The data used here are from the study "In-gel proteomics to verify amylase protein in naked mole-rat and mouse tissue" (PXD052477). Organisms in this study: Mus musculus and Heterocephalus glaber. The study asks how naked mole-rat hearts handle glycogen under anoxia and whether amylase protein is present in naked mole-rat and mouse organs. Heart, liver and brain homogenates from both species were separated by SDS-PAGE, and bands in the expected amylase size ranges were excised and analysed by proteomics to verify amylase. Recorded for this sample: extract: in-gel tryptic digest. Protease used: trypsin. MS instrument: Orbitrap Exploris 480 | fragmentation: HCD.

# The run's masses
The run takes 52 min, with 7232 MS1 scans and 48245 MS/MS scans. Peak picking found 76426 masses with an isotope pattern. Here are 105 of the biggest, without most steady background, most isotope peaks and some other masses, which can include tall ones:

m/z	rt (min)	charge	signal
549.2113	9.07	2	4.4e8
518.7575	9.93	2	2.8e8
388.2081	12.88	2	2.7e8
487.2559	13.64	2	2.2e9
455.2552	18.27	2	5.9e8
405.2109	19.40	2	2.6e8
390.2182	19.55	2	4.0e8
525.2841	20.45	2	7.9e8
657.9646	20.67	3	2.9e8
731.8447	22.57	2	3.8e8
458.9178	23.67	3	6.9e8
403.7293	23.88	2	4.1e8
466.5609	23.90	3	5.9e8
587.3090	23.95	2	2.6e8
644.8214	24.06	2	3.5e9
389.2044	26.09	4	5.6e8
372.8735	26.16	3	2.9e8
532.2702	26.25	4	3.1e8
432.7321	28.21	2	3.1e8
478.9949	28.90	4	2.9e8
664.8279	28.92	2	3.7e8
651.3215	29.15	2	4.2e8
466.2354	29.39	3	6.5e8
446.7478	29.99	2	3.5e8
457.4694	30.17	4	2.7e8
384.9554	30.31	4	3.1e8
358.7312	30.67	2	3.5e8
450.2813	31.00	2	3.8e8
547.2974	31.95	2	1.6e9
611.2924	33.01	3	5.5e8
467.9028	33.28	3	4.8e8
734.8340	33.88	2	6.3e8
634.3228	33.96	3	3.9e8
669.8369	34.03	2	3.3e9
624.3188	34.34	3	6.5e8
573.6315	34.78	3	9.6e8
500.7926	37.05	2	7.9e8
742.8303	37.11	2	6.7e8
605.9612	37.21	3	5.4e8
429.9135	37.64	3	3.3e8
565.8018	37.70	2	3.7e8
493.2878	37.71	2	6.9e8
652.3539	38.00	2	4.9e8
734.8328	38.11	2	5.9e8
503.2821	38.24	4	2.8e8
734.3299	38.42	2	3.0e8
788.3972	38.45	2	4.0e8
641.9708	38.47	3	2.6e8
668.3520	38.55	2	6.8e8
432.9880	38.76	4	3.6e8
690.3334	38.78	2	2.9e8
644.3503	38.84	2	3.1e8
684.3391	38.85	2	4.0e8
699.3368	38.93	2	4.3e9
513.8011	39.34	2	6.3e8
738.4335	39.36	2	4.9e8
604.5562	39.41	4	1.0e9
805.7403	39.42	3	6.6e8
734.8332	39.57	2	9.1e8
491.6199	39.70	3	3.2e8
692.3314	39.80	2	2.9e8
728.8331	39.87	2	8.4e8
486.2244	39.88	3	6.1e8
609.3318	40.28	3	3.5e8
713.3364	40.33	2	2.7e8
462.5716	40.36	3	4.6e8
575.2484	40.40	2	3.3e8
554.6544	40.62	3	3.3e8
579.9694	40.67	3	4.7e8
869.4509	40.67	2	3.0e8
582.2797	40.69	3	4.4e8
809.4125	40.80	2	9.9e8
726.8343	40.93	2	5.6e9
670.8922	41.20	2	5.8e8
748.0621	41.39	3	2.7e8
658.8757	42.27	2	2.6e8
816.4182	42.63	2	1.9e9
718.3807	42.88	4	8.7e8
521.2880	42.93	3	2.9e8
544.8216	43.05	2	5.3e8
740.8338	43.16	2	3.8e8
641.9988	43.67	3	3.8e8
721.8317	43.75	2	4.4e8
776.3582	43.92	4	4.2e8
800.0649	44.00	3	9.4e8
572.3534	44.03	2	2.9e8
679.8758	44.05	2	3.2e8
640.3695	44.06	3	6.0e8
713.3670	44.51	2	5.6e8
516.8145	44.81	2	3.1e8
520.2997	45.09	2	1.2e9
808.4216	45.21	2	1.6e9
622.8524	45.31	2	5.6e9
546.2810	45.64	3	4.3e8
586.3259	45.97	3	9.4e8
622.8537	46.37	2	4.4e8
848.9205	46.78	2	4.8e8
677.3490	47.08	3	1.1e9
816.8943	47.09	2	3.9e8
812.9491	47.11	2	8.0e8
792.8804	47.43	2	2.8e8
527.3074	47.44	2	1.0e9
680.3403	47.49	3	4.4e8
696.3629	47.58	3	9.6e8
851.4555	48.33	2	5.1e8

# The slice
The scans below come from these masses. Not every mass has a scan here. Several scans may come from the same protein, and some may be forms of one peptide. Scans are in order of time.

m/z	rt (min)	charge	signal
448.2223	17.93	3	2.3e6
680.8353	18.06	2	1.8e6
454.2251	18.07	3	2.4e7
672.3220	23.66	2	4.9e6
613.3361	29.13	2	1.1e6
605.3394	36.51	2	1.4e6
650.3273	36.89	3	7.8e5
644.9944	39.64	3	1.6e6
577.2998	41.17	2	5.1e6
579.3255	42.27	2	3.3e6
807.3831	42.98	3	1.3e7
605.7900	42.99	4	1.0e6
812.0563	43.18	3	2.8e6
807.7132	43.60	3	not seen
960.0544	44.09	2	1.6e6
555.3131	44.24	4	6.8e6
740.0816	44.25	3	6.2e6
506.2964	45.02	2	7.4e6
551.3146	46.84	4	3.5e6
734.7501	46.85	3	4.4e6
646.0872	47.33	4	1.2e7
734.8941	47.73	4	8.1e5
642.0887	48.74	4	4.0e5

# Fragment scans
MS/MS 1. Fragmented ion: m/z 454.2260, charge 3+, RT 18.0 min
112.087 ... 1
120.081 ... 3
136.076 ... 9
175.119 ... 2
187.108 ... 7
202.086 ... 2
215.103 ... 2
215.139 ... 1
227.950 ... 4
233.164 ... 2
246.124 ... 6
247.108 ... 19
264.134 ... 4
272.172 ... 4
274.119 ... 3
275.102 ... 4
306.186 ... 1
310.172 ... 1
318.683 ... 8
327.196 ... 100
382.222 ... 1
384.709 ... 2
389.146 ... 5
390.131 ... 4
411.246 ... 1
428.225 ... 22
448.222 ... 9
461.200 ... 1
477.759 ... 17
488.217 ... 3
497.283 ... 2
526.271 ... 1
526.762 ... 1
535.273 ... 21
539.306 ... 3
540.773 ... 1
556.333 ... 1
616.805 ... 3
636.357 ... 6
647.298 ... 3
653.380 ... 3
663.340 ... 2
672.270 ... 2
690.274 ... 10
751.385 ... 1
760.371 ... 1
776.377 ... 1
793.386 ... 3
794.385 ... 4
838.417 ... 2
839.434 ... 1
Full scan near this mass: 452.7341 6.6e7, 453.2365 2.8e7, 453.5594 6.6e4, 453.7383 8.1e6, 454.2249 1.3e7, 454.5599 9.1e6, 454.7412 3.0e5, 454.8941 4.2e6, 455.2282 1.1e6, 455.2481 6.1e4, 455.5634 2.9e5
Interpreted peaks:
327.196 → y5²⁺
428.225 → y7²⁺
535.273 → y9²⁺
477.759 → y8²⁺
690.274 → b6-H2O
136.076 → immonium Y
448.222 → p-H2O³⁺
318.683 → y5-NH3²⁺
187.108 → VS internal
636.357 → y5-NH3
389.146 → b3-H2O
275.102 → b2-NH3
272.172 → y2
390.131 → b3-NH3
264.134 → a2
539.306 → y4-NH3
616.805 → y10²⁺
653.380 → y5
488.217 → b4-H2O
274.119 → b2-H2O
384.709 → y6²⁺
838.417 → y7-NH3
175.119 → y1
215.103 → DV internal
382.222 → PQR internal
526.762 → y9-NH3²⁺
526.271 → y9-H2O²⁺
411.246 → y3-NH3
751.385 → y6-NH3
112.087 → immonium R-NH3
556.333 → y4
Call: QYDVSDPQRPR
Est. probability: 99%
Source protein: Methanethiol oxidase (SELENBP1, A0A0P6IX83, Heterocephalus glaber)

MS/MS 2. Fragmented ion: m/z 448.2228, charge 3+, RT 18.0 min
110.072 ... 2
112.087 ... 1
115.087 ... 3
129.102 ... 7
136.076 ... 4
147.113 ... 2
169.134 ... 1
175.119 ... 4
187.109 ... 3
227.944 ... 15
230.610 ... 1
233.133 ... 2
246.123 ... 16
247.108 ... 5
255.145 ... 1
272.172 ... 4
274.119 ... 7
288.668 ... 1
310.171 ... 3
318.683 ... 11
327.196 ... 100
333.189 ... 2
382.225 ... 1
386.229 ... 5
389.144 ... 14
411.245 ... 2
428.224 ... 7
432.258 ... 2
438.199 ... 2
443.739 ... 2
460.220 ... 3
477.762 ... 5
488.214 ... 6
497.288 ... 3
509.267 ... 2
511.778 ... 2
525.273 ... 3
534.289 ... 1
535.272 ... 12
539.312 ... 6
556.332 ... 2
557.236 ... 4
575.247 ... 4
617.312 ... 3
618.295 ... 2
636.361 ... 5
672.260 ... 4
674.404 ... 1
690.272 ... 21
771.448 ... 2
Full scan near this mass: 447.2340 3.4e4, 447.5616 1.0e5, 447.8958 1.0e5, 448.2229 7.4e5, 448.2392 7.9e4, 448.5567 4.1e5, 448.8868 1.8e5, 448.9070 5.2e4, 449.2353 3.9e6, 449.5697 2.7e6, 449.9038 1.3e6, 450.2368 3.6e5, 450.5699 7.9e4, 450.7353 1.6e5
Interpreted peaks: no assignments
Call: none found

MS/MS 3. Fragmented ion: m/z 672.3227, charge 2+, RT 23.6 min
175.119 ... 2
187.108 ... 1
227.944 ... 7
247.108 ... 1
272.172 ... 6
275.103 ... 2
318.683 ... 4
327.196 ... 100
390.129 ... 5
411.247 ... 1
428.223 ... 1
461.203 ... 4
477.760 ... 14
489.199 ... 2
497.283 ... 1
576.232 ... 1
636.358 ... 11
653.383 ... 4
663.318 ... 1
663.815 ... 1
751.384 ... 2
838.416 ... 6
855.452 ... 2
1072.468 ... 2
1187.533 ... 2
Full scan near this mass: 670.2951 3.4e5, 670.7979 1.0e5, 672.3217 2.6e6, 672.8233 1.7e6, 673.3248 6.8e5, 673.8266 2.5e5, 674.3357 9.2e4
Compared with scan 1, the neutral mass is about 17.03 Da lighter. Shared peaks include scan 1's y1, y2, y5, y5²⁺, y7²⁺ and y8²⁺.
Interpreted peaks:
327.196 → y5²⁺
477.760 → y8²⁺
636.358 → y5-NH3
272.172 → y2
838.416 → y7-NH3
390.129 → b3
653.383 → y5
318.683 → y5-NH3²⁺
461.203 → a4
751.384 → y6-NH3
275.103 → b2
855.452 → y7
1072.468 → b9
489.199 → b4
175.119 → y1
247.108 → a2
663.815 → p-NH3²⁺
411.247 → y3-NH3
428.223 → y7²⁺
663.318 → p-H2O²⁺
187.108 → VS internal
576.232 → b5
Call: (pyro)-QYDVSDPQRPR
Est. probability: 99%
Source protein: Methanethiol oxidase (SELENBP1, A0A0P6IX83, Heterocephalus glaber)

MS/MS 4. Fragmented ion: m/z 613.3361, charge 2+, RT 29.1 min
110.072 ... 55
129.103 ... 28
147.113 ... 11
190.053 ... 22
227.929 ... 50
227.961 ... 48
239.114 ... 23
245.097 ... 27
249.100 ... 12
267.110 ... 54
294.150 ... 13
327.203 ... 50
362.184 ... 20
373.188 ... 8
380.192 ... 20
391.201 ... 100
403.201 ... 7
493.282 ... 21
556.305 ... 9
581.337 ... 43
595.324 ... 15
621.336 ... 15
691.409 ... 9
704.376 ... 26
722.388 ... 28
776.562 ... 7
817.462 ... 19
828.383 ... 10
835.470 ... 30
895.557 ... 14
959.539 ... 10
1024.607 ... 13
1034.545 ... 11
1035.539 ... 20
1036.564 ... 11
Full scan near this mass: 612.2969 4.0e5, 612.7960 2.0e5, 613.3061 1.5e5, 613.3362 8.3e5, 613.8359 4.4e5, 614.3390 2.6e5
Interpreted peaks:
391.201 → y3
110.072 → immonium H
267.110 → b2
327.203 → y3-CH4SO
581.337 → p-CH4SO²⁺
835.470 → b7
129.103 → y1-H2O
722.388 → b6
245.097 → PM(ox) internal
704.376 → b6-H2O
239.114 → a2
493.282 → b4
380.192 → b3
362.184 → b3-H2O
817.462 → b7-H2O
621.336 → b5
294.150 → y2
1024.607 → y9-CH4SO
249.100 → b2-H2O
147.113 → y1
Call: HELIQTLPM(ox)K
Est. probability: 99%
Source protein: Methanethiol oxidase (SELENBP1, A0A0P6IX83, Heterocephalus glaber)

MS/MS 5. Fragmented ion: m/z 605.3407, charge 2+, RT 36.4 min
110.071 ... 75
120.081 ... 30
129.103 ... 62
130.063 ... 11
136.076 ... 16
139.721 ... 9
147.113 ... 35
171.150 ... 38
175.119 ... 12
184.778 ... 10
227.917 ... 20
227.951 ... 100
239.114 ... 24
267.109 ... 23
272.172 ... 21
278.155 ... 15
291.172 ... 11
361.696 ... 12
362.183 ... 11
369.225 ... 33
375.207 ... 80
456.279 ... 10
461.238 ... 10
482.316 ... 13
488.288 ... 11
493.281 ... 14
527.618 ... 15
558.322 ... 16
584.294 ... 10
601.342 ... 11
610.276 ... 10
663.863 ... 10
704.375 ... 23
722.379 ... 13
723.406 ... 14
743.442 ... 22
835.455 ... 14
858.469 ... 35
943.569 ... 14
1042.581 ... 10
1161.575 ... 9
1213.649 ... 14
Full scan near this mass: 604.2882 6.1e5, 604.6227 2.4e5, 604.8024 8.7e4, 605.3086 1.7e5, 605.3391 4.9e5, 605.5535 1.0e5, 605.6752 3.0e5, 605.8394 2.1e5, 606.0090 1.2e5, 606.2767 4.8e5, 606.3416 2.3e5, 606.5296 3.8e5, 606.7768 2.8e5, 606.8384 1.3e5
Compared with scan 4, this peptide measures about 15.99 Da lighter. The peaks in common include that scan's b2, b4, b6, b7 and y1. Shifted by that mass: scan 4's y2 to 278.155, y3 to 375.207.
Interpreted peaks:
375.207 → y3
110.071 → immonium H
129.103 → y1-H2O
147.113 → y1
239.114 → a2
704.375 → b6-H2O
267.109 → b2
278.155 → y2
493.281 → b4
943.569 → y8
835.455 → b7
722.379 → b6
361.696 → b6²⁺
362.183 → b3-H2O
488.288 → y4
456.279 → LIQT internal
Call: HELIQTLPMK
Est. probability: 99%
Source protein: Methanethiol oxidase (SELENBP1, A0A0P6IX83, Heterocephalus glaber)

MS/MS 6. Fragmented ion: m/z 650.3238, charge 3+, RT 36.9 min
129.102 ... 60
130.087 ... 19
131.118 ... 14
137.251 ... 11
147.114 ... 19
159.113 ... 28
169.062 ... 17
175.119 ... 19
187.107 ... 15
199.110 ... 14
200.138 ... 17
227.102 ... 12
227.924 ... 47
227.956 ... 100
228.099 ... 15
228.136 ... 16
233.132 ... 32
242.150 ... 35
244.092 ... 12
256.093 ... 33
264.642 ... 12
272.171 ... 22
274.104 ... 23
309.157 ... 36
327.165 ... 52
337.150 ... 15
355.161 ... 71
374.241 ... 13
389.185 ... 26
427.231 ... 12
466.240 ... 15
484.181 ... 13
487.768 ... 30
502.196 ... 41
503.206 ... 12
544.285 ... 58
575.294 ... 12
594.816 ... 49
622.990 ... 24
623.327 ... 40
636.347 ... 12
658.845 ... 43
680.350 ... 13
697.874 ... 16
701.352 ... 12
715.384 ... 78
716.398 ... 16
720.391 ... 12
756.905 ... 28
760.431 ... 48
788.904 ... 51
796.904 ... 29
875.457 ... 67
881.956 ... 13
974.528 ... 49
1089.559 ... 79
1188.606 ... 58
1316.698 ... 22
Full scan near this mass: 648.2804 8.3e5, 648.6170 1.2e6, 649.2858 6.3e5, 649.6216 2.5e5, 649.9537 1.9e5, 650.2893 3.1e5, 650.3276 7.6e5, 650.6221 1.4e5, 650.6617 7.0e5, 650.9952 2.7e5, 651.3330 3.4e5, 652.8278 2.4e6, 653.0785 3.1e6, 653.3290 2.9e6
Interpreted peaks:
1089.559 → y10
715.384 → y13²⁺
355.161 → b4-H2O
875.457 → y8
129.102 → y1-H2O
788.904 → y14²⁺
594.816 → y11²⁺
974.528 → y9
760.431 → y7
658.845 → y12²⁺
502.196 → b5-H2O
242.150 → LQ internal
256.093 → b3-H2O
487.768 → y9²⁺
756.905 → y14-CH4SO²⁺
159.113 → y3²⁺
389.185 → M(ox)LQ internal
274.104 → b3
130.087 → y1-NH3
147.114 → y1
200.138 → QV-CO internal
169.062 → b2-H2O
228.136 → QV internal
187.107 → SV internal
881.956 → y16²⁺
374.241 → y4
Call: EGSVM(ox)LQVDVDTERGGLK
Est. probability: 90%
Source protein: Methanethiol oxidase (SELENBP1, A0A0P6IX83, Heterocephalus glaber)

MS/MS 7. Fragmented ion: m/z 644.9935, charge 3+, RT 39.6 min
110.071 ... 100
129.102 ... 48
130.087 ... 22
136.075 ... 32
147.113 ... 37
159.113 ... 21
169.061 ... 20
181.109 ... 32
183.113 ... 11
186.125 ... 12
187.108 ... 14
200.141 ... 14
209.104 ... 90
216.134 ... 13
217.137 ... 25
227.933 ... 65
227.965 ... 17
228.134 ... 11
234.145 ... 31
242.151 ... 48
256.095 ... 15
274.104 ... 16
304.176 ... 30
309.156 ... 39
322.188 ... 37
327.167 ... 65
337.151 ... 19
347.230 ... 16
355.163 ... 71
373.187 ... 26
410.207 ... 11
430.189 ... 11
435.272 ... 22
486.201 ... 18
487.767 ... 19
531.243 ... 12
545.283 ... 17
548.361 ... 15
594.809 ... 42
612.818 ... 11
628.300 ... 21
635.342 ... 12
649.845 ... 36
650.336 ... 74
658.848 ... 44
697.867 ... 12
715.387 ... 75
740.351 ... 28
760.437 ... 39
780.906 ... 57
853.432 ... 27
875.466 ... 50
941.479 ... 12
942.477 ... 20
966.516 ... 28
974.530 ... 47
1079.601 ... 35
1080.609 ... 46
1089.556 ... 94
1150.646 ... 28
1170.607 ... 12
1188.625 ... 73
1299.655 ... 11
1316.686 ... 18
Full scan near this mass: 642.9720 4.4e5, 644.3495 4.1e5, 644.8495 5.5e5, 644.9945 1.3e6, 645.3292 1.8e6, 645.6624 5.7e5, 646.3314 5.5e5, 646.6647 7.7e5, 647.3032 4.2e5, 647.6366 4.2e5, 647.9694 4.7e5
Against scan 6, the neutral mass is about 15.99 Da lighter. Recurring here: scan 6's y7, y8, y9, y9²⁺, y10, y11²⁺, y12²⁺ and y13²⁺. Moved by the same mass, divided by the ion's charge: that scan's y14²⁺ to 780.906.
Interpreted peaks:
1089.556 → y10
715.387 → y13²⁺
650.336 → y12-NH3²⁺
1188.625 → y11
355.163 → b4-H2O
780.906 → y14²⁺
875.466 → y8
129.102 → y1-H2O
242.151 → LQ internal
974.530 → y9
658.848 → y12²⁺
594.809 → y11²⁺
760.437 → y7
147.113 → y1
649.845 → y12-H2O²⁺
130.087 → y1-NH3
159.113 → y3²⁺
169.061 → b2-H2O
487.767 → y9²⁺
486.201 → b5-H2O
1316.686 → y12
545.283 → y10²⁺
274.104 → b3
256.095 → b3-H2O
200.141 → QV-CO internal
187.108 → SV internal
1170.607 → y11-H2O
228.134 → QV internal
1299.655 → y12-NH3
Call: EGSVMLQVDVDTERGGLK
Est. probability: 99%
Source protein: Methanethiol oxidase (SELENBP1, A0A0P6IX83, Heterocephalus glaber)
Another precursor seems to contribute: HALIIYDDLSK/2 at m/z 644.35, with b2 209.104, y2 234.145, b3 322.188, y3 347.230, b4 435.272, b5 548.361, y6 740.351, y7 853.432, b8 941.479, y8 966.516, y9 1079.601, y10 1150.646

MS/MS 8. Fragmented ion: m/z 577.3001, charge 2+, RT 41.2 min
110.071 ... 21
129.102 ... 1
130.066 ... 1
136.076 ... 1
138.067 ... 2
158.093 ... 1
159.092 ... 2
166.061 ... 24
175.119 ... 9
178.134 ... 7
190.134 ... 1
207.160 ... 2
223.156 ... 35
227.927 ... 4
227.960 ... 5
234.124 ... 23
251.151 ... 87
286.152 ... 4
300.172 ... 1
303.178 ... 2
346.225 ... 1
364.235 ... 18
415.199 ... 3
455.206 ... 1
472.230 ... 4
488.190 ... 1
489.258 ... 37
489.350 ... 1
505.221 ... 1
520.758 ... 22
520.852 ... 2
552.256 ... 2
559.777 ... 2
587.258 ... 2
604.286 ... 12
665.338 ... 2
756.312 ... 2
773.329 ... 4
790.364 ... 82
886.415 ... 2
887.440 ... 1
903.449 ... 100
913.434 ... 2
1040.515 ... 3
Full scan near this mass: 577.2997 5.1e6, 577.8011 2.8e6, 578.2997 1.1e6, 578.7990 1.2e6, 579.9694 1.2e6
Interpreted peaks:
903.449 → y6
251.151 → b2
790.364 → y5
489.258 → y3
223.156 → a2
520.758 → y7²⁺
110.071 → immonium H
364.235 → b3
604.286 → y4
175.119 → y1
472.230 → y3-NH3
286.152 → y2-NH3
1040.515 → y7
415.199 → IWD internal
587.258 → y4-NH3
552.256 → HIWD internal
159.092 → immonium W
886.415 → y6-NH3
303.178 → y2
665.338 → b5
158.093 → y1-NH3
346.225 → b3-H2O
488.190 → WDW internal
300.172 → IW internal
Call: LHIWDWQR
Est. probability: 99%
Source protein: Methanethiol oxidase (SELENBP1, A0A0P6IX83, Heterocephalus glaber)

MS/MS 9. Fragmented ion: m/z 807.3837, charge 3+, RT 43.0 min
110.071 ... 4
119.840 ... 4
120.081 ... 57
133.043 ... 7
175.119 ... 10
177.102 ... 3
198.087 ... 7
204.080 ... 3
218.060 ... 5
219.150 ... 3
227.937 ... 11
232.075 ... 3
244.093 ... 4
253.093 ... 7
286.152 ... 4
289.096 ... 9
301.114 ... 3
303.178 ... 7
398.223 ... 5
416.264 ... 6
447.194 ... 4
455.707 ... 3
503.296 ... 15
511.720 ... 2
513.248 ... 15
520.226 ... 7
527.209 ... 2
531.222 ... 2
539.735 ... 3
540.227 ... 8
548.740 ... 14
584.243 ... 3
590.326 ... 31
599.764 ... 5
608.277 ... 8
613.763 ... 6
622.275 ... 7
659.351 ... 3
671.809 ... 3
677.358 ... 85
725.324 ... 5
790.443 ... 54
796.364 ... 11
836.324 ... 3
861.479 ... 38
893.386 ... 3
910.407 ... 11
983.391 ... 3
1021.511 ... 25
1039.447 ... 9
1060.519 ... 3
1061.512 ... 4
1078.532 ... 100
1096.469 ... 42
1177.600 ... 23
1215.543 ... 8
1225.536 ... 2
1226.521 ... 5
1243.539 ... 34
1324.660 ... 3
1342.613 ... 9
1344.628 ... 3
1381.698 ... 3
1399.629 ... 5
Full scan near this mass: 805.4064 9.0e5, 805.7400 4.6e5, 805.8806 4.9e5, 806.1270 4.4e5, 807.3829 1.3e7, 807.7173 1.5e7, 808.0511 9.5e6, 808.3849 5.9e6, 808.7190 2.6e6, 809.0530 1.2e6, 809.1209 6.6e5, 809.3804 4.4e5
Interpreted peaks:
1078.532 → y10
677.358 → y6
120.081 → immonium F
790.443 → y7
1096.469 → b10
861.479 → y8
1243.539 → b11
590.326 → y5
1021.511 → y9
1177.600 → y11
503.296 → y4
513.248 → b4
548.740 → b10²⁺
910.407 → b8
796.364 → b7
175.119 → y1
1342.613 → b12
1039.447 → b9
289.096 → GC(cam)A internal
1215.543 → a11
540.227 → b10-NH3²⁺
253.093 → HD internal
622.275 → b11²⁺
520.226 → b9²⁺
303.178 → y2
133.043 → immonium C(cam)
613.763 → b11-NH3²⁺
416.264 → y3
1226.521 → b11-NH3
1399.629 → b13
725.324 → b6
398.223 → b3
218.060 → GC(cam) internal
286.152 → y2-NH3
244.093 → NE internal
110.071 → immonium H
1061.512 → y10-NH3
447.194 → b8-NH3²⁺
539.735 → b10-H2O²⁺
659.351 → y6-H2O
232.075 → C(cam)A internal
455.707 → b8²⁺
1060.519 → y10-H2O
204.080 → C(cam)A-CO internal
301.114 → DAN internal
1324.660 → y12
893.386 → b8-NH3
1381.698 → y13
671.809 → b12²⁺
527.209 → PDANE internal
511.720 → b9-NH3²⁺
1225.536 → b11-H2O
Call: FLHDPDANEGFVGC(cam)ALSSSIQR
Est. probability: 99%
Source protein: Methanethiol oxidase (SELENBP1, A0A0P6IX83, Heterocephalus glaber)

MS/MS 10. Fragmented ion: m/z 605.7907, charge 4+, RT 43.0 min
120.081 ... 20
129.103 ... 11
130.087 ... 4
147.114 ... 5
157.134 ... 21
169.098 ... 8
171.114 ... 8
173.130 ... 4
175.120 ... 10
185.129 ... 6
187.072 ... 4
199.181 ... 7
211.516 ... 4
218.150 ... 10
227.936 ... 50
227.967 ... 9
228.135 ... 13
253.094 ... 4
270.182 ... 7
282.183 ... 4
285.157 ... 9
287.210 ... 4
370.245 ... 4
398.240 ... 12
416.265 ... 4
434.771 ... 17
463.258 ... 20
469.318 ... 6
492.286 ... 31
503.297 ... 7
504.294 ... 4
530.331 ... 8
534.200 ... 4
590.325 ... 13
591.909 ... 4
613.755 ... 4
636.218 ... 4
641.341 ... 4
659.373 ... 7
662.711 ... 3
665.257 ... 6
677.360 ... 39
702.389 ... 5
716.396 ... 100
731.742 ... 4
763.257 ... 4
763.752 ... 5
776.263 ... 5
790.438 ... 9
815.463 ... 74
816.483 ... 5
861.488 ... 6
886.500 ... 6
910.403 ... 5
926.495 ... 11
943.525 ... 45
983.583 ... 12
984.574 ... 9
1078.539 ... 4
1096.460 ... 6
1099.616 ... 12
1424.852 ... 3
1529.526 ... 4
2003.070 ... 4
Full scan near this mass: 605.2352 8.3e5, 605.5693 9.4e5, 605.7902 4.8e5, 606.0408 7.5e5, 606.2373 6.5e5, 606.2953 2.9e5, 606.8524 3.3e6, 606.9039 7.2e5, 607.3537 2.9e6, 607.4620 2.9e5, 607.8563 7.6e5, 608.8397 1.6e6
The same neutral mass as scan 9, in a different charge state and at about the same time. Shared peaks include that scan's y1, y3, y4, y5, y6, y7, y8 and y10.
Interpreted peaks:
677.360 → y6
120.081 → immonium F
590.325 → y5
175.120 → y1
790.438 → y7
503.297 → y4
861.488 → y8
1096.460 → b10
910.403 → b8
416.265 → y3
613.755 → b11-NH3²⁺
1078.539 → y10
Call: FLHDPDANEGFVGC(cam)ALSSSIQR
Est. probability: 90%
Source protein: Methanethiol oxidase (SELENBP1, A0A0P6IX83, Heterocephalus glaber)

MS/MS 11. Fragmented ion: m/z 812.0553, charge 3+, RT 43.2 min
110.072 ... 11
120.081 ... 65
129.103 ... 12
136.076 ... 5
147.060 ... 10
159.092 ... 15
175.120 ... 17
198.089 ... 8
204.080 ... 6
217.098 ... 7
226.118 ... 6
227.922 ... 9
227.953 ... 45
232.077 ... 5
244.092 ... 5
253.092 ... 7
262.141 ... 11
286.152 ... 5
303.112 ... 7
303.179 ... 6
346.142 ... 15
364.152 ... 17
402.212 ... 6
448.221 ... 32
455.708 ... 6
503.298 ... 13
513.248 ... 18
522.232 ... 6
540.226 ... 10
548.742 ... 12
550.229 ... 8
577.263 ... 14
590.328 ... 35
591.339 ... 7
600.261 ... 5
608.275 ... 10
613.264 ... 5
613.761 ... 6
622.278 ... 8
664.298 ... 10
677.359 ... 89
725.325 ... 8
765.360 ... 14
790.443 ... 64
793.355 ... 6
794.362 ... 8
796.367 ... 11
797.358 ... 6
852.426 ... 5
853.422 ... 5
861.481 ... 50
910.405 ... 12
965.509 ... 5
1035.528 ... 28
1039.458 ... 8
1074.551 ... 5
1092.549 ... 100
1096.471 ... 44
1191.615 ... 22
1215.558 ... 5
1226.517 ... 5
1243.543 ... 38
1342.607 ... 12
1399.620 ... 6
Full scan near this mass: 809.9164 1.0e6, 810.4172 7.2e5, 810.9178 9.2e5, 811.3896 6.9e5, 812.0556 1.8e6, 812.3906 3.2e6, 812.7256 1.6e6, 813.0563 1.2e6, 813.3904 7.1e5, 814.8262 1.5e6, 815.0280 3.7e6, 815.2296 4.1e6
Interpreted peaks: no assignments
Call: no peptide assigned

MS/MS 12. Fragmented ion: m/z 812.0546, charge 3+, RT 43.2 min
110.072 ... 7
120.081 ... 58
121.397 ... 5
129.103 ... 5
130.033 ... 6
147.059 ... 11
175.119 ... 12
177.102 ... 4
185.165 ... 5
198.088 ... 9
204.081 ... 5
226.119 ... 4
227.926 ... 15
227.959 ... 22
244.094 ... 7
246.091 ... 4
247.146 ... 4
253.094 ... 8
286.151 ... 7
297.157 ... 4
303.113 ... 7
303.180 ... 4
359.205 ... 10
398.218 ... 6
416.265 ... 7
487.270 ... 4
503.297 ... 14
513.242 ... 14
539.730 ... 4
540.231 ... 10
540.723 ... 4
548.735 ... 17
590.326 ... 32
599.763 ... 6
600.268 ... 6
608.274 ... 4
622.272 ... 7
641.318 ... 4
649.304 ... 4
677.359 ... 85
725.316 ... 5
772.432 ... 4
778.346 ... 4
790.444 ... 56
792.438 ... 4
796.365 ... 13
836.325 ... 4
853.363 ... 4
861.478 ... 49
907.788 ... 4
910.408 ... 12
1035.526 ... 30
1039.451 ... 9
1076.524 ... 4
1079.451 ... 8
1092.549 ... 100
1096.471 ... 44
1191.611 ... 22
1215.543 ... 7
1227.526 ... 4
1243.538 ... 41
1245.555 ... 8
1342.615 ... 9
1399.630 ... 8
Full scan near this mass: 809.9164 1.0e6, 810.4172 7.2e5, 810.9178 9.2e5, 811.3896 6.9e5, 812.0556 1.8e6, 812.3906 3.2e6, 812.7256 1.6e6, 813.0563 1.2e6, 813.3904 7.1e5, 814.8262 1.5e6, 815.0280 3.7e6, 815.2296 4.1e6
Interpreted peaks: no assignments
Call: no reliable match

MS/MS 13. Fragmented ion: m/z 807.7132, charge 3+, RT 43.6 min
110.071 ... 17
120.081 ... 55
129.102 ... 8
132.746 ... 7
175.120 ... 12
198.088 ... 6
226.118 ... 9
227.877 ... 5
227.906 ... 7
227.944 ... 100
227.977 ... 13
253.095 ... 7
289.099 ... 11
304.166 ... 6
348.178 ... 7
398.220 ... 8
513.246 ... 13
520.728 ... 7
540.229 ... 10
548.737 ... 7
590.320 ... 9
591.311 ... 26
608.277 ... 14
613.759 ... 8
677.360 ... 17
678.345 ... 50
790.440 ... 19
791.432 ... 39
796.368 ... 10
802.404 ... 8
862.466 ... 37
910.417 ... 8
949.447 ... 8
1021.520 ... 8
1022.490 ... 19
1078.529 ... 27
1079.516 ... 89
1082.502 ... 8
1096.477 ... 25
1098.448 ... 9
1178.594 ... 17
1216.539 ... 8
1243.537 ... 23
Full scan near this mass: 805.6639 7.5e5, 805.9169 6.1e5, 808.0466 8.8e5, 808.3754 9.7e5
Against scan 10, this peptide measures about 0.98 Da heavier. Recurring here: that scan's b8, b10 and y1. Shifted by that mass: that scan's y5 to 591.311, y6 to 678.345, y7 to 791.432, y8 to 862.466, y10 to 1079.516.
Interpreted peaks:
1079.516 → y10
120.081 → immonium F
678.345 → y6
791.432 → y7
862.466 → y8
591.311 → y5
1096.477 → b10
1243.537 → b11
1022.490 → y9
1178.594 → y11
110.071 → immonium H
513.246 → b4
175.120 → y1
289.099 → GC(cam)A internal
796.368 → b7
540.229 → b10-NH3²⁺
398.220 → b3
613.759 → b11-NH3²⁺
910.417 → b8
548.737 → b10²⁺
253.095 → HD internal
304.166 → y2
Call: FLHDPDANEGFVGC(cam)ALSSSIQ(deam)R
Est. probability: 98%
Source protein: Methanethiol oxidase (SELENBP1, A0A0P6IX83, Heterocephalus glaber)

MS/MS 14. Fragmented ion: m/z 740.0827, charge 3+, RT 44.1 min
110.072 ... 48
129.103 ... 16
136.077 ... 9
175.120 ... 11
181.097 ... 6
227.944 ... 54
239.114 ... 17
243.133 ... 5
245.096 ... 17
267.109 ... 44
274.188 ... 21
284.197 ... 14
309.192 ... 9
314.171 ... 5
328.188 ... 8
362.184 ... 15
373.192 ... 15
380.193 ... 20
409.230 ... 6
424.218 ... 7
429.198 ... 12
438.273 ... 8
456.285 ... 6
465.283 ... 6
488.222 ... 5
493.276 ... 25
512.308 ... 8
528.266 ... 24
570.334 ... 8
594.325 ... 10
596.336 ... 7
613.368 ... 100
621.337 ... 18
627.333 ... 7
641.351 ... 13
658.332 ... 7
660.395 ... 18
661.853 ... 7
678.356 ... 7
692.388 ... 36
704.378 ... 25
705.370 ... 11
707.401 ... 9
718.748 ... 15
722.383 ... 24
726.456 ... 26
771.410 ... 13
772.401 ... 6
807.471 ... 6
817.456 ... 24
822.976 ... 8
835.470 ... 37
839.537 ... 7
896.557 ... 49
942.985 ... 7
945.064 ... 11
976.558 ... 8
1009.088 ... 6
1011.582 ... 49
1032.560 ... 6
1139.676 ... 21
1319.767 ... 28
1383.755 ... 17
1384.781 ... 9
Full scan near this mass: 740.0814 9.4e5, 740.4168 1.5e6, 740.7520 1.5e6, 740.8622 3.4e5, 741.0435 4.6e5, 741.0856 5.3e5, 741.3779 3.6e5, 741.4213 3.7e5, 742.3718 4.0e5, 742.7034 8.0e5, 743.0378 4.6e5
Compared with scan 4, this peptide measures about 992.57 Da heavier. The peaks in common include scan 4's b2, b3, b4, b5, b6 and b7. Moved by the same mass: that scan's y1 to 1139.676 (y10 here), y3 to 1383.755 (y12 here).
Interpreted peaks:
613.368 → y5
896.557 → y8
1011.582 → y9
110.072 → immonium H
267.109 → b2
835.470 → b7
692.388 → y12²⁺
1319.767 → y12-CH4SO
726.456 → y6
493.276 → b4
704.378 → b6-H2O
722.383 → b6
817.456 → b7-H2O
1139.676 → y10
274.188 → y2
380.193 → b3
621.337 → b5
239.114 → a2
245.096 → PM(ox) internal
1383.755 → y12
718.748 → p-CH4SO³⁺
373.192 → PM(ox)K internal
362.184 → b3-H2O
284.197 → GLI internal
705.370 → b6-NH3
175.120 → y1
976.558 → y17²⁺
570.334 → y10²⁺
839.537 → y7
596.336 → y5-NH3
661.853 → b11²⁺
807.471 → a7
465.283 → a4
409.230 → b7-H2O²⁺
456.285 → LIQT internal
1032.560 → y18-NH3²⁺
488.222 → PM(ox)KD internal
243.133 → EL internal
Call: HELIQTLPM(ox)KDGLIPLEVR
Est. probability: 99%
Source protein: Methanethiol oxidase (SELENBP1, A0A0P6IX83, Heterocephalus glaber)

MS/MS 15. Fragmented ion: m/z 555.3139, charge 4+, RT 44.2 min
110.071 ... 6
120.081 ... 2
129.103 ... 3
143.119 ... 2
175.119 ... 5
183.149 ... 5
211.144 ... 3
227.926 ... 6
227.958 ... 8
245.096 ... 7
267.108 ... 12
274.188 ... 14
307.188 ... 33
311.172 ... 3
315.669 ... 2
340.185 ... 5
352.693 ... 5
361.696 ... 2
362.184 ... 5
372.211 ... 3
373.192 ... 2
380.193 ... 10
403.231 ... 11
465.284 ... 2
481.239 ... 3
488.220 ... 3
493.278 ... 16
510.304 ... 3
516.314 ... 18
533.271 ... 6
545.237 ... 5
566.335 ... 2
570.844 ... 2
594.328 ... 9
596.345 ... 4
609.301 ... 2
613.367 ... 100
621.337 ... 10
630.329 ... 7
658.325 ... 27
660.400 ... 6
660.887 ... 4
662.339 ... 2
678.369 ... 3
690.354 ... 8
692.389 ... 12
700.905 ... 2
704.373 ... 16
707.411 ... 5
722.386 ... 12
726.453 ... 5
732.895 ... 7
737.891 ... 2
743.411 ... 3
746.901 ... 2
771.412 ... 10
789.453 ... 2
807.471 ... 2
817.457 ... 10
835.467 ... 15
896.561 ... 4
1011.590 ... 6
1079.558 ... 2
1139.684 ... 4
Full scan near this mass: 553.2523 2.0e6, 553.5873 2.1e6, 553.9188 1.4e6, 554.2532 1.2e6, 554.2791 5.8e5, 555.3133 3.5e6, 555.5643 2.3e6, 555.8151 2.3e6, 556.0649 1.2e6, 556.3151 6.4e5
Same neutral mass as scan 14, in a different charge state and at about the same time. Shared peaks include that scan's y1, y2, y5, y6, y8, y9, y10 and y12²⁺.
Interpreted peaks:
613.367 → y5
307.188 → y5²⁺
658.325 → PM(ox)KDGL internal
516.314 → y4
493.278 → b4
704.373 → b6-H2O
835.467 → b7
274.188 → y2
267.108 → b2
692.389 → y12²⁺
722.386 → b6
403.231 → y3
380.193 → b3
817.457 → b7-H2O
621.337 → b5
690.354 → b12²⁺
245.096 → PM(ox) internal
110.071 → immonium H
1011.590 → y9
362.184 → b3-H2O
183.149 → LP-CO internal
545.237 → PM(ox)KDG internal
340.185 → PLE internal
726.453 → y6
352.693 → b6-H2O²⁺
175.119 → y1
596.345 → y5-NH3
896.561 → y8
1139.684 → y10
311.172 → b5²⁺
488.220 → PM(ox)KD internal
211.144 → LP internal
737.891 → b13-H2O²⁺
807.471 → a7
361.696 → b6²⁺
746.901 → b13²⁺
373.192 → PM(ox)K internal
465.284 → a4
1079.558 → b9
Call: HELIQTLPM(ox)KDGLIPLEVR
Est. probability: 99%
Source protein: Methanethiol oxidase (SELENBP1, A0A0P6IX83, Heterocephalus glaber)

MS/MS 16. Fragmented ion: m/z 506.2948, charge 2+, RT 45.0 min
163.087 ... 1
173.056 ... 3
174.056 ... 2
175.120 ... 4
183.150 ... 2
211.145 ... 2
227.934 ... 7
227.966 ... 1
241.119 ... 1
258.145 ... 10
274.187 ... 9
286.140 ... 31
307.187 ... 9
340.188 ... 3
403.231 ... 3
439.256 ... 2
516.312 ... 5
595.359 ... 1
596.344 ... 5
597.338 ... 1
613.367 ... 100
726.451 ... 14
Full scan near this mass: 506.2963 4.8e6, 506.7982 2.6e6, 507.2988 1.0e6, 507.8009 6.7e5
Relative to scan 14, this peptide measures about 1206.65 Da lighter. The peaks in common include that scan's y1, y2, y5 and y6.
Interpreted peaks:
613.367 → y5
286.140 → b3
726.451 → y6
258.145 → a3
274.187 → y2
307.187 → y5²⁺
596.344 → y5-NH3
516.312 → y4
175.120 → y1
173.056 → b2
340.188 → PLE internal
403.231 → y3
439.256 → PLEV internal
211.145 → IP internal
183.150 → IP-CO internal
595.359 → y5-H2O
Call: DGLIPLEVR
Est. probability: 99%
Source protein: Methanethiol oxidase (SELENBP1, A0A0P6IX83, Heterocephalus glaber)

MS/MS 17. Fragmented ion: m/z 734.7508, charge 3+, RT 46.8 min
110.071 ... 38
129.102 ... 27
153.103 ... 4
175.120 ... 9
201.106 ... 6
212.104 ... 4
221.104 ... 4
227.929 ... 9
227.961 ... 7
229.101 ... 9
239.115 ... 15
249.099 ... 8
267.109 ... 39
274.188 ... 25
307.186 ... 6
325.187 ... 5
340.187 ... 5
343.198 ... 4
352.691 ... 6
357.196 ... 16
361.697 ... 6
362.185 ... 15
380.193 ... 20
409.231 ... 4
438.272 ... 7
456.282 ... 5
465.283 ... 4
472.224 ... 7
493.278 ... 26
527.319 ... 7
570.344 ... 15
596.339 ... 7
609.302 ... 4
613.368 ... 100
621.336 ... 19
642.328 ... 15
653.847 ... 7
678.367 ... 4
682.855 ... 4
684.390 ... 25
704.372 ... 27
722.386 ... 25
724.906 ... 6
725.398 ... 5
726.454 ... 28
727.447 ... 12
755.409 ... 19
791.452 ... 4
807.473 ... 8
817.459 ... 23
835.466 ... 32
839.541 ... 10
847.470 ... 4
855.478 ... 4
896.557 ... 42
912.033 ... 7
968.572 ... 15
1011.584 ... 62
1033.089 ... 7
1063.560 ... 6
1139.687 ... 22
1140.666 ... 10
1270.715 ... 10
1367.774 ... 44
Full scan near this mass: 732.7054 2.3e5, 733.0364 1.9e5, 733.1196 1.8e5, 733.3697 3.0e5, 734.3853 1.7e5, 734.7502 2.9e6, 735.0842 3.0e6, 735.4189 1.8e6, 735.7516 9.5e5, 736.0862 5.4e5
Against scan 14, this peptide measures about 16.00 Da lighter. Recurring here: that scan's y2, y5, y6, y7, y8, y9, y10 and y10²⁺. Moved by the same mass, divided by the ion's charge: scan 14's b11²⁺ to 653.847, y12 to 1367.774, y12²⁺ to 684.390, y17²⁺ to 968.572.
Interpreted peaks:
613.368 → y5
1011.584 → y9
1367.774 → y12
896.557 → y8
267.109 → b2
110.071 → immonium H
835.466 → b7
726.454 → y6
704.372 → b6-H2O
493.278 → b4
722.386 → b6
684.390 → y12²⁺
274.188 → y2
817.459 → b7-H2O
1139.687 → y10
380.193 → b3
621.336 → b5
357.196 → PMK internal
642.328 → PMKDGL internal
362.185 → b3-H2O
968.572 → y17²⁺
570.344 → y10²⁺
239.115 → a2
839.541 → y7
1270.715 → y11
175.120 → y1
229.101 → PM internal
249.099 → b2-H2O
807.473 → a7
912.033 → y16²⁺
472.224 → PMKD internal
1033.089 → y18²⁺
653.847 → b11²⁺
596.339 → b10²⁺
201.106 → PM-CO internal
1063.560 → b9
352.691 → b6-H2O²⁺
307.186 → y5²⁺
361.697 → b6²⁺
325.187 → IQT-H2O internal
340.187 → PLE internal
456.282 → LIQT internal
791.452 → y14²⁺
465.283 → a4
855.478 → y15²⁺
409.231 → b7-H2O²⁺
343.198 → IQT internal
Call: HELIQTLPMKDGLIPLEVR
Est. probability: 99%
Source protein: Methanethiol oxidase (SELENBP1, A0A0P6IX83, Heterocephalus glaber)

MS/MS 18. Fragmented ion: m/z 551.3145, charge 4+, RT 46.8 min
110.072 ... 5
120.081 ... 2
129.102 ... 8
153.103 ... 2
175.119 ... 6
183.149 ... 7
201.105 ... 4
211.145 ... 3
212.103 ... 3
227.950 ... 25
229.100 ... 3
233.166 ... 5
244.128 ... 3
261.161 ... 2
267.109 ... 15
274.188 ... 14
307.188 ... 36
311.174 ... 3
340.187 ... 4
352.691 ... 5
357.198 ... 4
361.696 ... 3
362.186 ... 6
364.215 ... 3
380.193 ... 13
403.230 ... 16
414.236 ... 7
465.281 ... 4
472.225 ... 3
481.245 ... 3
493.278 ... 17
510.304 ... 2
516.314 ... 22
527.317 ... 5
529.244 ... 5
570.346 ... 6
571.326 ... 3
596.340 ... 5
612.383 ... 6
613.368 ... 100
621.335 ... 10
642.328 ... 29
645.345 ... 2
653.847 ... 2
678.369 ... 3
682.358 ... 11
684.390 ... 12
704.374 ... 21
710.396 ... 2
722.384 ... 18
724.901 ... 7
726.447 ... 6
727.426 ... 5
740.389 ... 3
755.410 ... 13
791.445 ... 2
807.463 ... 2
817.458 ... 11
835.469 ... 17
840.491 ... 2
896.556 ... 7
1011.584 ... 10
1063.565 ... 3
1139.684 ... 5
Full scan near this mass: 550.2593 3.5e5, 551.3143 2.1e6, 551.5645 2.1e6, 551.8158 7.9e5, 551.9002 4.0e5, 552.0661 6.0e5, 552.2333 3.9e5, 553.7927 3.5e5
Same neutral mass as scan 17, at another charge and at about the same time. Recurring here: scan 17's y5, y5²⁺, y6, y8, y9, y10, y10²⁺ and y12²⁺.
Interpreted peaks:
613.368 → y5
307.188 → y5²⁺
642.328 → PMKDGL internal
516.314 → y4
704.374 → b6-H2O
722.384 → b6
493.278 → b4
835.469 → b7
403.230 → y3
267.109 → b2
274.188 → y2
380.193 → b3
684.390 → y12²⁺
682.358 → b12²⁺
817.458 → b7-H2O
1011.584 → y9
621.335 → b5
896.556 → y8
183.149 → LP-CO internal
414.236 → KDGL internal
362.186 → b3-H2O
175.119 → y1
570.346 → y10²⁺
726.447 → y6
352.691 → b6-H2O²⁺
110.072 → immonium H
529.244 → PMKDG internal
1139.684 → y10
596.340 → b10²⁺
465.281 → a4
357.198 → PMK internal
340.187 → PLE internal
201.105 → PM-CO internal
244.128 → KD internal
472.225 → PMKD internal
211.145 → LP internal
1063.565 → b9
361.696 → b6²⁺
311.174 → b5²⁺
229.100 → PM internal
653.847 → b11²⁺
Call: HELIQTLPMKDGLIPLEVR
Est. probability: 99%
Source protein: Methanethiol oxidase (SELENBP1, A0A0P6IX83, Heterocephalus glaber)

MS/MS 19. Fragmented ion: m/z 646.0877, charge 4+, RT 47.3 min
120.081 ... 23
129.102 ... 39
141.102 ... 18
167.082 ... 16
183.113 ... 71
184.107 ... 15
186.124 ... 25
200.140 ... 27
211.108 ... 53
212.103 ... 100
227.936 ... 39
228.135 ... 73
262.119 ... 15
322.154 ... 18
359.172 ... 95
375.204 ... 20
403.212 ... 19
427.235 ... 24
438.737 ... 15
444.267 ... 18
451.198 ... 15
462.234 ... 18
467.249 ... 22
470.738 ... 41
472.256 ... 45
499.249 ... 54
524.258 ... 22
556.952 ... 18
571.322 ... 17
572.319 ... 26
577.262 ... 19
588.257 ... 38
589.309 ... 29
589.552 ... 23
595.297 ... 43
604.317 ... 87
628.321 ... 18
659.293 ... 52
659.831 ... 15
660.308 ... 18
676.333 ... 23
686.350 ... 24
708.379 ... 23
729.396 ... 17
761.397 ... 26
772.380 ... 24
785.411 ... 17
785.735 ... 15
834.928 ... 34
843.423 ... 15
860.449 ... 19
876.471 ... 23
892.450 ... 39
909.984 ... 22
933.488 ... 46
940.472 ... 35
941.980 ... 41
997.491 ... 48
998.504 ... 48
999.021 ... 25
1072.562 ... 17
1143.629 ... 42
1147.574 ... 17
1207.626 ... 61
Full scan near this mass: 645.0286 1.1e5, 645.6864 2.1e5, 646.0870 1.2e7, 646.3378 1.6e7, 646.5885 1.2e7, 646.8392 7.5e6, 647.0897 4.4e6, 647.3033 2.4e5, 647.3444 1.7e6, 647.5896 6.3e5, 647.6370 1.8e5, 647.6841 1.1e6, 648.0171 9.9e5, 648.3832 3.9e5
Interpreted peaks:
212.103 → NP internal
359.172 → PNF internal
604.317 → y11²⁺
228.135 → b2
1207.626 → y11
499.249 → y9²⁺
211.108 → b2-NH3
659.293 → y5
997.491 → y9
933.488 → y9-CH4SO
472.256 → PNFL internal
595.297 → y16³⁺
1143.629 → y11-CH4SO
470.738 → y8²⁺
941.980 → y17²⁺
892.450 → y16²⁺
588.257 → y4
940.472 → y8
834.928 → y15²⁺
589.309 → y21⁴⁺
200.140 → a2
761.397 → y14²⁺
572.319 → y11-CH4SO²⁺
186.124 → GK internal
686.350 → PNFLVD internal
772.380 → y6
876.471 → y8-CH4SO
708.379 → y6-CH4SO
120.081 → immonium F
524.258 → y4-CH4SO
909.984 → y17-CH4SO²⁺
467.249 → y9-CH4SO²⁺
375.204 → NFL internal
860.449 → y16-CH4SO²⁺
403.212 → y11³⁺
462.234 → FGKE internal
556.952 → y15³⁺
628.321 → y17³⁺
322.154 → y2
729.396 → y14-CH4SO²⁺
785.411 → y21³⁺
571.322 → PNFLV internal
659.831 → y12-H2O²⁺
451.198 → y3
438.737 → y8-CH4SO²⁺
843.423 → y7
184.107 → NP-CO internal
262.119 → NF internal
Call: LNPNFLVDFGKEPLGPALAHEM(ox)R
Est. probability: 99%
Source protein: Methanethiol oxidase (SELENBP1, A0A0P6IX83, Heterocephalus glaber)

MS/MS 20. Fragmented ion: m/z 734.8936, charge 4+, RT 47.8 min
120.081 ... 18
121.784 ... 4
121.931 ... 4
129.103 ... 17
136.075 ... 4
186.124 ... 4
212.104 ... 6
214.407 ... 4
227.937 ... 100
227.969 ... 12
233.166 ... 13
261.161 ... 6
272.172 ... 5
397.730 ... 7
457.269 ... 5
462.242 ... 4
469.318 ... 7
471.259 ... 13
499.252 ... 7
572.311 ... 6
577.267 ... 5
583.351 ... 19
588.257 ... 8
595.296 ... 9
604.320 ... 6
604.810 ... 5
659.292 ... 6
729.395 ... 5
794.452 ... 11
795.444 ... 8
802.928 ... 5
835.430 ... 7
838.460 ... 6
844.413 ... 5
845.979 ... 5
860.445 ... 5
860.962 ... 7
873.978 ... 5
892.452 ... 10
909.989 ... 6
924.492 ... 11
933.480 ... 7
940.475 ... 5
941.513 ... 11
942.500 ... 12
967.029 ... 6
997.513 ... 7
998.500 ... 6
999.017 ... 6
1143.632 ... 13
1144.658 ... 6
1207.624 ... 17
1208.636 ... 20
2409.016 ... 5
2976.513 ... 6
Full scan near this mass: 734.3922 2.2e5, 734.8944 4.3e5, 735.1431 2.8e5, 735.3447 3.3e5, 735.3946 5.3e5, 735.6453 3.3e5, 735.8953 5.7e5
Relative to scan 19, the neutral mass is about 355.22 Da heavier. Shared peaks include that scan's y4, y5, y8, y9²⁺, y11, y11²⁺, y16²⁺ and y16³⁺. Shifted by that mass: that scan's b2 to 583.351 (b6 here).
Interpreted peaks:
1208.636 → y11 iso1
583.351 → b6
120.081 → immonium F
1207.624 → y11
471.259 → b9²⁺
1143.632 → y11-CH4SO
794.452 → b8
941.513 → b9
924.492 → b9-NH3
892.452 → y16²⁺
595.296 → y16³⁺
588.257 → y4
499.252 → y9²⁺
933.480 → y17-NH3²⁺
469.318 → b5
397.730 → b8²⁺
998.500 → y18²⁺
659.292 → y5
604.320 → y11²⁺
860.445 → y16-CH4SO²⁺
940.475 → y8
Call: GGLKLNPNFLVDFGKEPLGPALAHEM(ox)R
Est. probability: 90%
Source protein: Methanethiol oxidase (SELENBP1, A0A0P6IX83, Heterocephalus glaber)

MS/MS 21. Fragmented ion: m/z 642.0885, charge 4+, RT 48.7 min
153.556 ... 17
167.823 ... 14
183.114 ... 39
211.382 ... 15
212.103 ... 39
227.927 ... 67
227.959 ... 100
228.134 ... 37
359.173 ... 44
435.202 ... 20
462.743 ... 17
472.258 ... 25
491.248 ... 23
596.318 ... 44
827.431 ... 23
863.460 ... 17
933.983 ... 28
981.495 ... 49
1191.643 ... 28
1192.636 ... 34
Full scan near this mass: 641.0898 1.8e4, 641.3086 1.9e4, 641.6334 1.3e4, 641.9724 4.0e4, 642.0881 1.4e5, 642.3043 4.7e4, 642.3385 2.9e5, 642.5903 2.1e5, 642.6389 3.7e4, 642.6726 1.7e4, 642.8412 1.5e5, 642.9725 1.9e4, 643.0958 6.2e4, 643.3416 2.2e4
Compared with scan 19, this peptide measures about 16.00 Da lighter. Recurring here: scan 19's b2. Moved by the same mass, divided by the ion's charge: that scan's y3 to 435.202, y7 to 827.431, y8²⁺ to 462.743, y9 to 981.495, y9²⁺ to 491.248.
Interpreted peaks:
981.495 → y9
359.173 → PNF internal
596.318 → y11²⁺
228.134 → b2
1192.636 → y11 iso1
933.983 → y17²⁺
1191.643 → y11
472.258 → PNFL internal
491.248 → y9²⁺
827.431 → y7
435.202 → y3
462.743 → y8²⁺
Call: LNPNFLVDFGKEPLGPALAHEMR
Est. probability: 90%
Source protein: Methanethiol oxidase (SELENBP1, A0A0P6IX83, Heterocephalus glaber)

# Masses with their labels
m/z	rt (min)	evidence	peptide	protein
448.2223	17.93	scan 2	no label	-
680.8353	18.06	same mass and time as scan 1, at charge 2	QYDVSDPQRPR	SELENBP1
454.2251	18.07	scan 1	QYDVSDPQRPR	SELENBP1
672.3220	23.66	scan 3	(pyro)-QYDVSDPQRPR	SELENBP1
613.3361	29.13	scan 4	HELIQTLPM(ox)K	SELENBP1
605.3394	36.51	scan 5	HELIQTLPMK	SELENBP1
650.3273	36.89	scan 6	EGSVM(ox)LQVDVDTERGGLK	SELENBP1
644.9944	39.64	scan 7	EGSVMLQVDVDTERGGLK	SELENBP1
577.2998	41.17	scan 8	LHIWDWQR	SELENBP1
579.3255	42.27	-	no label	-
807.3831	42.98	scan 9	FLHDPDANEGFVGC(cam)ALSSSIQR	SELENBP1
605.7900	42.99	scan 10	FLHDPDANEGFVGC(cam)ALSSSIQR	SELENBP1
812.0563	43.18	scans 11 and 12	no label	-
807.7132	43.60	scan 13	FLHDPDANEGFVGC(cam)ALSSSIQ(deam)R	SELENBP1
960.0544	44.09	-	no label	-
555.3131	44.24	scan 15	HELIQTLPM(ox)KDGLIPLEVR	SELENBP1
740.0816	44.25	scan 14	HELIQTLPM(ox)KDGLIPLEVR	SELENBP1
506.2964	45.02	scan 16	DGLIPLEVR	SELENBP1
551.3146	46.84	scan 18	HELIQTLPMKDGLIPLEVR	SELENBP1
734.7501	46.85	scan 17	HELIQTLPMKDGLIPLEVR	SELENBP1
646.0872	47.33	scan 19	LNPNFLVDFGKEPLGPALAHEM(ox)R	SELENBP1
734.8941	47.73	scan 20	GGLKLNPNFLVDFGKEPLGPALAHEM(ox)R	SELENBP1
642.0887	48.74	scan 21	LNPNFLVDFGKEPLGPALAHEMR	SELENBP1

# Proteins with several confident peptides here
- Scans 1, 3, 4, 5, 6, 7, 8, 9, 10, 13, 14, 15, 16, 17, 18, 19, 20 and 21: 9 peptides of Methanethiol oxidase (SELENBP1, A0A0P6IX83, Heterocephalus glaber). These scans cover residues 227-275, 333-343 and 419-459 of its 471 residues.